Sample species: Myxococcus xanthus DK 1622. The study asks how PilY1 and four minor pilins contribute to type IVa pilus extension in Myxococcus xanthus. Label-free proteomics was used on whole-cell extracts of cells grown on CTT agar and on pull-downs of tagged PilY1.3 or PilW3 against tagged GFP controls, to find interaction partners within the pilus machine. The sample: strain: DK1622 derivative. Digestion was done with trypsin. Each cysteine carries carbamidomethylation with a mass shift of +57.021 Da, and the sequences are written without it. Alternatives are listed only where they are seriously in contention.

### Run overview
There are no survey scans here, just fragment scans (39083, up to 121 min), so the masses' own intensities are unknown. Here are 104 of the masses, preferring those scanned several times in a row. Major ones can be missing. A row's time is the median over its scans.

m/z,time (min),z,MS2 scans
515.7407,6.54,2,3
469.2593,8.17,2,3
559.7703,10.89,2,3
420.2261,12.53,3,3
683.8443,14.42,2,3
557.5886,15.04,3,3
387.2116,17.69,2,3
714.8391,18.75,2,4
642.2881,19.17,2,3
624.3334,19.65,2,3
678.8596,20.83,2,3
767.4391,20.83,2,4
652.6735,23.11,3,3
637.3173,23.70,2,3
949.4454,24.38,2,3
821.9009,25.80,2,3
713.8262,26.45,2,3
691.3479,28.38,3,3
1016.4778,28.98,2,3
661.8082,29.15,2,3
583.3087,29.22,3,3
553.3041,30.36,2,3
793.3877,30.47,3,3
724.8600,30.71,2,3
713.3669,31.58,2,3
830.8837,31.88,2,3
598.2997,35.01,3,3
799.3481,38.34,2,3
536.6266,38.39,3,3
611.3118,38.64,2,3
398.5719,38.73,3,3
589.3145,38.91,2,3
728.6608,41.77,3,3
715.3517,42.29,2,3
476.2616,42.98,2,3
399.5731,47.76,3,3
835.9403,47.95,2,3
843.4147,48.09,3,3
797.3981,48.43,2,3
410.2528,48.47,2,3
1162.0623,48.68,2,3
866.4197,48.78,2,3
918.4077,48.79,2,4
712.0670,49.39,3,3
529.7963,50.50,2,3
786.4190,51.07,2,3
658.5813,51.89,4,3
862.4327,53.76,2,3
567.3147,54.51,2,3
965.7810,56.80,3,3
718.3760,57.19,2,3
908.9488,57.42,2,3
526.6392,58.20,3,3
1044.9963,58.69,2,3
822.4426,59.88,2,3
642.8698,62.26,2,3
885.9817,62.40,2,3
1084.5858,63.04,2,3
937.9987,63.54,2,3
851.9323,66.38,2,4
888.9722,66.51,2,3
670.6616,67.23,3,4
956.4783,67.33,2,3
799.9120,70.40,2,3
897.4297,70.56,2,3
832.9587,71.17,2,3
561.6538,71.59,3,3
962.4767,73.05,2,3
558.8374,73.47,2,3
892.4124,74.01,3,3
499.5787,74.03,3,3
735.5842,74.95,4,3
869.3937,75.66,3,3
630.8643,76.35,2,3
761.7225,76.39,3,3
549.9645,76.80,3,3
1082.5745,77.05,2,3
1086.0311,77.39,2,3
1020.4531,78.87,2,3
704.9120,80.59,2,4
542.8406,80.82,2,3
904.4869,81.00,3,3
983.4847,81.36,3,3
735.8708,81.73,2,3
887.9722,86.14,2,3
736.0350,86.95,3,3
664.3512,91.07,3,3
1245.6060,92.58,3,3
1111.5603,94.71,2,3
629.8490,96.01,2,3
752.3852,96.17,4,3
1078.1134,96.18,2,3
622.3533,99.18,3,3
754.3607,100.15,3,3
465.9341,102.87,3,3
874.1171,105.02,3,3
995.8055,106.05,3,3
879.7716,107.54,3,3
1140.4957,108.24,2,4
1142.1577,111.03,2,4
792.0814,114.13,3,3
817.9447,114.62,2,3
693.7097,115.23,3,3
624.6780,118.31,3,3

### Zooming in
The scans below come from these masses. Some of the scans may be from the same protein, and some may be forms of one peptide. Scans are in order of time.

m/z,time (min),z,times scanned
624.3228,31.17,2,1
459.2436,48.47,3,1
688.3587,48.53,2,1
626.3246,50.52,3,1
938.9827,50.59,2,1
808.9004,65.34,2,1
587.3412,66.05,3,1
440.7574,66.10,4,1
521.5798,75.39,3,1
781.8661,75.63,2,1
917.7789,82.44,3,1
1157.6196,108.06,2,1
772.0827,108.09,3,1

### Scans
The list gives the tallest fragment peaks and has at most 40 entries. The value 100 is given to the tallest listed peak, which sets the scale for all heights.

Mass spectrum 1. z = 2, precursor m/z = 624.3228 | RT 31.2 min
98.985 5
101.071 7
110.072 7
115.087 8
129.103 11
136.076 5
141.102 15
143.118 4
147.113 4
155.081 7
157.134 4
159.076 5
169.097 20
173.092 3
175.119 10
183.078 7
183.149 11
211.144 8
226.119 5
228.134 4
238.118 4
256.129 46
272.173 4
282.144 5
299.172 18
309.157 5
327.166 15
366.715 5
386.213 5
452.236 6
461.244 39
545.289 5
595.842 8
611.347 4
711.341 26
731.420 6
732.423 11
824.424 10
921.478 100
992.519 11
Explained peaks:
- 175.12: y1
- 461.24: y4
- 711.34: y6
- 824.42: y7
- 921.48: y8
- 992.52: y9
- 545.29: y10^2
- 159.08: b2
- 256.13: b3
- 327.17: b4
- 386.21: y3-18
- 452.24: y8-18^2
- 238.12: b3-18
- 309.16: b4-18
- 228.13: a3
- 299.17: a4
- 141.10: internal-PA-28
- 155.08: internal-GP
- 169.10: internal-PA
- 183.15: internal-PL-28
- 211.14: internal-PL
- 226.12: internal-GPA
- 101.07: immonium Q
- 136.08: immonium Y
Peptide matches: {"TGPAPLSYGQTR": 0.99}
Source protein: Non-ribosomal peptide synthetase (MXAN_4296, Q1D4F2)

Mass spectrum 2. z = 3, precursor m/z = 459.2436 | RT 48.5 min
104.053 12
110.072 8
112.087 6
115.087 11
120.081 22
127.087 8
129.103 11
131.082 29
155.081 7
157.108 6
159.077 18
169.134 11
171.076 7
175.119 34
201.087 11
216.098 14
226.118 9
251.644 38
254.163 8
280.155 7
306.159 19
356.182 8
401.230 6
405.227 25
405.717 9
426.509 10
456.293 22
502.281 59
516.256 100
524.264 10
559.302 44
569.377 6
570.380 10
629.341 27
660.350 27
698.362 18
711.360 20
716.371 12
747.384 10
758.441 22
Explained peaks:
- 175.12: y1
- 306.16: y2
- 405.23: y3
- 502.28: y4
- 251.64: y4^2
- 559.30: y5
- 280.16: y5^2
- 660.35: y6
- 747.38: y7
- 254.16: b2
- 401.23: b3
- 516.26: b4
- 629.34: b5
- 716.37: b6
- 157.11: y1-18
- 698.36: b6-18
- 127.09: internal-GP-28
- 131.08: internal-TG-28
- 155.08: internal-GP
- 159.08: internal-TG
- 104.05: immonium M
- 112.09: immonium R-17
- 120.08: immonium F
Peptide matches: {"RPFDLSTGPVMR": 0.99}
Source protein: Non-ribosomal peptide synthetase (MXAN_4296, Q1D4F2)

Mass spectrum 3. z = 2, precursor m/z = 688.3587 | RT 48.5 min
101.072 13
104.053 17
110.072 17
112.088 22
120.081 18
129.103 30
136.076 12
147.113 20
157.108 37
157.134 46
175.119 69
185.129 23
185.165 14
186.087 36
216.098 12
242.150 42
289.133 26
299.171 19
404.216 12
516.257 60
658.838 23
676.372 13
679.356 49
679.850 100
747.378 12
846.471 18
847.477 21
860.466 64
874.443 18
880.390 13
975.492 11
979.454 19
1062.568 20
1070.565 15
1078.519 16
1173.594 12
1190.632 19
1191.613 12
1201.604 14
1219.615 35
The same neutral mass as scan 2, at another charge and at about the same time. Shared peaks include scan 2's b4, y1 and y7.
Explained peaks:
- 175.12: y1
- 747.38: y7
- 860.47: y8
- 975.49: y9
- 1219.62: y11
- 516.26: b4
- 874.44: b8
- 1070.57: b10
- 1201.60: b11
- 157.11: y1-18
- 289.13: y2-17
- 679.36: prec-18^2
- 679.85: prec-17^2
- 104.05: immonium M
- 112.09: immonium R-17
- 120.08: immonium F
Peptide matches: {"RPFDLSTGPVMR": 0.99}
Source protein: Non-ribosomal peptide synthetase (MXAN_4296, Q1D4F2)

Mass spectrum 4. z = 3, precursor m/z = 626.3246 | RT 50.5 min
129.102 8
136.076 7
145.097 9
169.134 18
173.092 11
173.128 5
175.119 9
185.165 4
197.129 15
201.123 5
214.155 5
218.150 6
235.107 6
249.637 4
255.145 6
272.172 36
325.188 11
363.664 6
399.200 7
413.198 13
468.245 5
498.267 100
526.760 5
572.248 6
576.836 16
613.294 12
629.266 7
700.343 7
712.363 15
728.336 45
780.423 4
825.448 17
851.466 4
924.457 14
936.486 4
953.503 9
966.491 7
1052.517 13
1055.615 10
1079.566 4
Explained peaks:
- 175.12: y1
- 272.17: y2
- 498.27: y4
- 249.64: y4^2
- 613.29: y5
- 712.36: y6
- 825.45: y7
- 953.50: y8
- 235.11: b2
- 572.25: b5
- 629.27: b6
- 728.34: b7
- 413.20: b8^2
- 924.46: b9
- 1052.52: b10
- 526.76: b10^2
- 255.15: y2-17
- 936.49: y8-17
- 700.34: a7
- 169.13: internal-VP-28
- 197.13: internal-VP
- 325.19: internal-PVQ
- 136.08: immonium Y
Peptide matches: {"YAEHAGVPVQIVDPEPR": 0.99}
Source protein: Non-ribosomal peptide synthetase (MXAN_4296, Q1D4F2)

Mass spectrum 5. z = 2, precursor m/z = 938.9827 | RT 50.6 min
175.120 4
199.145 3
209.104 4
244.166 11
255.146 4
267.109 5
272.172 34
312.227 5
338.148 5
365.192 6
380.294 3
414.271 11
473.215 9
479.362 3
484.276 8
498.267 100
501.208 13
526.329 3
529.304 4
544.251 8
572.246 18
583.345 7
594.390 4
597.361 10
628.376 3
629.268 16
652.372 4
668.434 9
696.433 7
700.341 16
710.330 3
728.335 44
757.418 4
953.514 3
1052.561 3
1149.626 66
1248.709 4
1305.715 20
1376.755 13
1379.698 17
Same neutral mass as scan 4, in a different charge state and at about the same time. Shared peaks include scan 4's b5, b6, b7, y1, y2, y4 and y8.
Explained peaks:
- 175.12: y1
- 272.17: y2
- 498.27: y4
- 953.51: y8
- 1149.63: y10
- 1305.72: y12
- 1376.76: y13
- 501.21: b4
- 572.25: b5
- 629.27: b6
- 728.34: b7
- 1379.70: b13
- 255.15: y2-17
- 710.33: b7-18
- 473.22: a4
- 544.25: a5
- 700.34: a7
- 209.10: internal-HA
- 267.11: internal-EH
- 338.15: internal-AEH
- 365.19: internal-HAGV
Peptide matches: {"YAEHAGVPVQIVDPEPR": 0.99}
Source protein: Non-ribosomal peptide synthetase (MXAN_4296, Q1D4F2)

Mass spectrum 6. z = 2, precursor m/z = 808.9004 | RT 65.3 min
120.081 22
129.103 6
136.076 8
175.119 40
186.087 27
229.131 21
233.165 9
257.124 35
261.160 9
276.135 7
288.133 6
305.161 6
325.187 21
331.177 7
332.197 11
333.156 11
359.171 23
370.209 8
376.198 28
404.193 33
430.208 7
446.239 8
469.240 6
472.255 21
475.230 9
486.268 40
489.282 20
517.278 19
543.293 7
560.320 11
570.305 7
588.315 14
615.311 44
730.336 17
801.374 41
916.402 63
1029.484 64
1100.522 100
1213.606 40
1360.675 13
Explained peaks:
- 175.12: y1
- 486.27: y4
- 615.31: y5
- 730.34: y6
- 801.37: y7
- 916.40: y8
- 1029.48: y9
- 1100.52: y10
- 1213.61: y11
- 1360.68: y12
- 186.09: b3
- 257.12: b4
- 404.19: b5
- 517.28: b6
- 588.32: b7
- 469.24: y4-17
- 570.31: b7-18
- 229.13: a4
- 376.20: a5
- 489.28: a6
- 560.32: a7
- 233.17: internal-FL-28
- 261.16: internal-FL
- 276.14: internal-GAF
- 332.20: internal-AFL
- 333.16: internal-GGAF
- 120.08: immonium F
Peptide matches: {"AGGAFLALDADEPVDR": 0.99}
Source protein: Non-ribosomal peptide synthetase (MXAN_4296, Q1D4F2)

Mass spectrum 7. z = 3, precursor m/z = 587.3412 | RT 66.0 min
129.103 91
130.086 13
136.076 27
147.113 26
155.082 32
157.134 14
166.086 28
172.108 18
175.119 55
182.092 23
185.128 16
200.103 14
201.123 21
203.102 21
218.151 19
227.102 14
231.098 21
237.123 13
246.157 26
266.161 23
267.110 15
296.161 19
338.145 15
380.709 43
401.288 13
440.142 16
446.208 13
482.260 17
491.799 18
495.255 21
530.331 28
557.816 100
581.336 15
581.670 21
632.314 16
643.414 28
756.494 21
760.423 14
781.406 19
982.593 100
Explained peaks:
- 175.12: y1
- 401.29: y3
- 530.33: y4
- 643.41: y5
- 756.49: y6
- 982.59: y8
- 491.80: y8^2
- 200.10: b2
- 182.09: b2-18
- 296.16: b3-17
- 495.26: b5-18
- 632.31: b6-18
- 380.71: b7-18^2
- 172.11: a2
- 581.34: prec-18^3
- 581.67: prec-17^3
- 157.13: internal-AL-28
- 185.13: internal-AL
- 227.10: internal-PE
- 266.16: internal-HK
- 267.11: internal-EH
- 338.15: internal-AEH
Peptide matches: {"QALAEHKPELLELLR": 0.99}
Source protein: Non-ribosomal peptide synthetase (MXAN_4296, Q1D4F2)

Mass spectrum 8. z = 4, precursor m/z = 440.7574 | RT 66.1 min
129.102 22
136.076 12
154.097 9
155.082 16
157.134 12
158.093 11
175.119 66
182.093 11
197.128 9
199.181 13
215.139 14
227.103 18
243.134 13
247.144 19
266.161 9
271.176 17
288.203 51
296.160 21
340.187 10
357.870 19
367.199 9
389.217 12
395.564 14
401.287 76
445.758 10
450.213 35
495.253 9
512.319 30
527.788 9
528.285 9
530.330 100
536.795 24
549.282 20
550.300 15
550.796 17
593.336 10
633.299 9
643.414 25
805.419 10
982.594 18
Same neutral mass as scan 7, in a different charge state and at about the same time. Shared peaks include scan 7's y1, y3, y4, y5 and y8.
Explained peaks:
- 175.12: y1
- 288.20: y2
- 401.29: y3
- 530.33: y4
- 643.41: y5
- 982.59: y8
- 158.09: y1-17
- 271.18: y2-17
- 512.32: y4-18
- 182.09: b2-18
- 296.16: b3-17
- 367.20: b4-17
- 495.25: b5-18
- 633.30: b6-17
- 550.30: b10-18^2
- 550.80: b10-17^2
- 215.14: internal-EL-28
- 227.10: internal-PE
- 243.13: internal-EL
- 266.16: internal-HK
- 340.19: internal-PEL
Peptide matches: {"QALAEHKPELLELLR": 0.90}
Source protein: Non-ribosomal peptide synthetase (MXAN_4296, Q1D4F2)

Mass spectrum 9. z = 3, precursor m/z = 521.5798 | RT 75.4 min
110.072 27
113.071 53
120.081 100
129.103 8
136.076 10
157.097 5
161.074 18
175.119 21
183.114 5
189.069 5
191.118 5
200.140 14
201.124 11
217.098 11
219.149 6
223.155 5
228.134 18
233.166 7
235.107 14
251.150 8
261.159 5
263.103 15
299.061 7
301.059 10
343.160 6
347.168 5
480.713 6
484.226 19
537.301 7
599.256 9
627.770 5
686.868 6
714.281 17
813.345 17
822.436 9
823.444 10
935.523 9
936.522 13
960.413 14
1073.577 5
Explained peaks:
- 175.12: y1
- 347.17: y3
- 484.23: y4
- 599.26: y5
- 714.28: y6
- 813.35: y7
- 960.41: y8
- 480.71: y8^2
- 263.10: b2
- 235.11: a2
- 200.14: internal-LN-28
- 228.13: internal-LN
- 233.17: internal-LF-28
- 261.16: internal-LF
- 343.16: internal-DLN
- 110.07: immonium H
- 120.08: immonium F
Peptide matches: {"FDLNLFVDDHGDR": 0.99}
Source protein: Non-ribosomal peptide synthetase (MXAN_4296, Q1D4F2)

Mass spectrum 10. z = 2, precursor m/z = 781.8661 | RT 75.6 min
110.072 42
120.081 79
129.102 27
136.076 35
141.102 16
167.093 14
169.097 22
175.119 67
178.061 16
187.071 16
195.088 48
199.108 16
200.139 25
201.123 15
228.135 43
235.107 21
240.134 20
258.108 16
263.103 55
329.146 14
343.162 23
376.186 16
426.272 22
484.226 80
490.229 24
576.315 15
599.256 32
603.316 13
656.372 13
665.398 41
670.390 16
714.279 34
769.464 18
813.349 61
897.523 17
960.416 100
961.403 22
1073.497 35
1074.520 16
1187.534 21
The same neutral mass as scan 9, at another charge and at about the same time. Recurring here: that scan's b2, y1, y4, y5, y6, y7 and y8.
Explained peaks:
- 175.12: y1
- 484.23: y4
- 599.26: y5
- 714.28: y6
- 813.35: y7
- 960.42: y8
- 1073.50: y9
- 1187.53: y10
- 263.10: b2
- 376.19: b3
- 490.23: b4
- 603.32: b5
- 235.11: a2
- 167.09: internal-HG-28
- 195.09: internal-HG
- 200.14: internal-LN-28
- 228.14: internal-LN
- 343.16: internal-DLN
- 110.07: immonium H
- 120.08: immonium F
Peptide matches: {"FDLNLFVDDHGDR": 0.99}
Source protein: Non-ribosomal peptide synthetase (MXAN_4296, Q1D4F2)

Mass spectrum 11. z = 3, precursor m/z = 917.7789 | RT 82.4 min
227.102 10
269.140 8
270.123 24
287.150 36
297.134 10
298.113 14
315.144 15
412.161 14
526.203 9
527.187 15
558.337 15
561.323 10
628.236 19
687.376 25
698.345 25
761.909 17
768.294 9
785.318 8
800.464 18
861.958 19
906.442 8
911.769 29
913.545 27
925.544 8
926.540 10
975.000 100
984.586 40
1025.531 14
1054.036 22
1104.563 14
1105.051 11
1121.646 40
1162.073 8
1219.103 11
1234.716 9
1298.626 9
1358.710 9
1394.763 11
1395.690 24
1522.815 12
Explained peaks:
- 558.34: y5
- 687.38: y6
- 800.46: y7
- 913.55: y8
- 984.59: y9
- 1121.65: y10
- 561.32: y10^2
- 1234.72: y11
- 1394.76: y12
- 1522.82: y14
- 761.91: y14^2
- 861.96: y16^2
- 975.00: y18^2
- 1025.53: y19^2
- 1054.04: y20^2
- 1104.56: y21^2
- 1162.07: y22^2
- 1219.10: y23^2
- 315.14: b2
- 297.13: b2-18
- 298.11: b2-17
- 412.16: b3-17
- 526.20: b4-18
- 527.19: b4-17
- 628.24: b5-17
- 785.32: b7-18
- 287.15: a2
- 911.77: prec-18^3
- 227.10: internal-PE
Peptide matches: {"QWNDTGTPEAEGACLHALIEAQALR": 0.99}
Source protein: Non-ribosomal peptide synthetase (MXAN_4296, Q1D4F2)

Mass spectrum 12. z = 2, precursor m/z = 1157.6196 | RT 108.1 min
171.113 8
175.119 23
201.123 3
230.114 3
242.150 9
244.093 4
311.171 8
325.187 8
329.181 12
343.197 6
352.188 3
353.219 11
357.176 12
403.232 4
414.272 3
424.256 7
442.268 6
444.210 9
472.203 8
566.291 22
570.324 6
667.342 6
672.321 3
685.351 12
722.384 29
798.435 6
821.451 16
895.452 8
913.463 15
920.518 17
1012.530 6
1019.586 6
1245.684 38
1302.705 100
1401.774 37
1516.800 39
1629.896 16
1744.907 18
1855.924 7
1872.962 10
Explained peaks:
- 175.12: y1
- 403.23: y3
- 566.29: y4
- 722.38: y6
- 821.45: y7
- 920.52: y8
- 1019.59: y9
- 1245.68: y11
- 1302.71: y12
- 1401.77: y13
- 1516.80: y14
- 1629.90: y15
- 1744.91: y16
- 1872.96: y17
- 171.11: b2
- 242.15: b3
- 329.18: b4
- 442.27: b5
- 570.32: b6
- 685.35: b7
- 798.44: b8
- 913.46: b9
- 1012.53: b10
- 311.17: b4-18
- 424.26: b5-18
- 667.34: b7-18
- 895.45: b9-18
- 414.27: a5
- 201.12: internal-SL
- 230.11: internal-AAS
- 244.09: internal-QD
- 343.20: internal-AASL
- 357.18: internal-LQD
- 444.21: internal-SLQD
- 472.20: internal-QDLD
Peptide matches: {"VAASLQDLDVGPEVVVGVYLDR": 0.99}
Source protein: Non-ribosomal peptide synthetase (MXAN_4296, Q1D4F2)

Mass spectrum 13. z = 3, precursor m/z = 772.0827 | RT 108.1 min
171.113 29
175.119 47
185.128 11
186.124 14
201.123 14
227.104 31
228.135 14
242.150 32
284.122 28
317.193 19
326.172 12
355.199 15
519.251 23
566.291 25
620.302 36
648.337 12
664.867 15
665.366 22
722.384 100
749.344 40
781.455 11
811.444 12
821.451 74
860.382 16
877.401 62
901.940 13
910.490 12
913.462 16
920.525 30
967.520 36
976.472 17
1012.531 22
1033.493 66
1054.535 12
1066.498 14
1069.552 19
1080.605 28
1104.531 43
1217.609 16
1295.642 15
The same neutral mass as scan 12, at another charge and at about the same time. Recurring here: that scan's b3, b9, b10, y1, y4, y6, y7 and y8.
Explained peaks:
- 175.12: y1
- 566.29: y4
- 665.37: y5
- 722.38: y6
- 821.45: y7
- 920.53: y8
- 171.11: b2
- 242.15: b3
- 913.46: b9
- 1012.53: b10
- 1069.55: b11
- 1295.64: b13
- 648.34: y5-17
- 201.12: internal-SL
- 227.10: internal-PE
- 326.17: internal-PEV
Peptide matches: {"VAASLQDLDVGPEVVVGVYLDR": 0.99}
Source protein: Non-ribosomal peptide synthetase (MXAN_4296, Q1D4F2)

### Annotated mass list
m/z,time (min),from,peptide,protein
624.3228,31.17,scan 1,TGPAPLSYGQTR,Non-ribosomal peptide synthetase (Q1D4F2)
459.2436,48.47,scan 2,RPFDLSTGPVMR,Non-ribosomal peptide synthetase (Q1D4F2)
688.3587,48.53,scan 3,RPFDLSTGPVMR,Non-ribosomal peptide synthetase (Q1D4F2)
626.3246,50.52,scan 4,YAEHAGVPVQIVDPEPR,Non-ribosomal peptide synthetase (Q1D4F2)
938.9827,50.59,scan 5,YAEHAGVPVQIVDPEPR,Non-ribosomal peptide synthetase (Q1D4F2)
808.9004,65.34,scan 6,AGGAFLALDADEPVDR,Non-ribosomal peptide synthetase (Q1D4F2)
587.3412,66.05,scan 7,QALAEHKPELLELLR,Non-ribosomal peptide synthetase (Q1D4F2)
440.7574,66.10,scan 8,QALAEHKPELLELLR,Non-ribosomal peptide synthetase (Q1D4F2)
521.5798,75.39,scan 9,FDLNLFVDDHGDR,Non-ribosomal peptide synthetase (Q1D4F2)
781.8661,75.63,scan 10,FDLNLFVDDHGDR,Non-ribosomal peptide synthetase (Q1D4F2)
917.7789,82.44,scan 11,QWNDTGTPEAEGACLHALIEAQALR,Non-ribosomal peptide synthetase (Q1D4F2)
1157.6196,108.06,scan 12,VAASLQDLDVGPEVVVGVYLDR,Non-ribosomal peptide synthetase (Q1D4F2)
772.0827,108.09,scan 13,VAASLQDLDVGPEVVVGVYLDR,Non-ribosomal peptide synthetase (Q1D4F2)

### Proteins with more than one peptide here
- Scans 1, 2, 3, 4, 5, 6, 7, 8, 9, 10, 11, 12 and 13: 8 peptides of Non-ribosomal peptide synthetase (MXAN_4296, Q1D4F2). These scans cover residues 39-53, 70-81, 130-146, 175-186, 450-462, 518-542, 568-589 and 603-618 of its 1435 residues.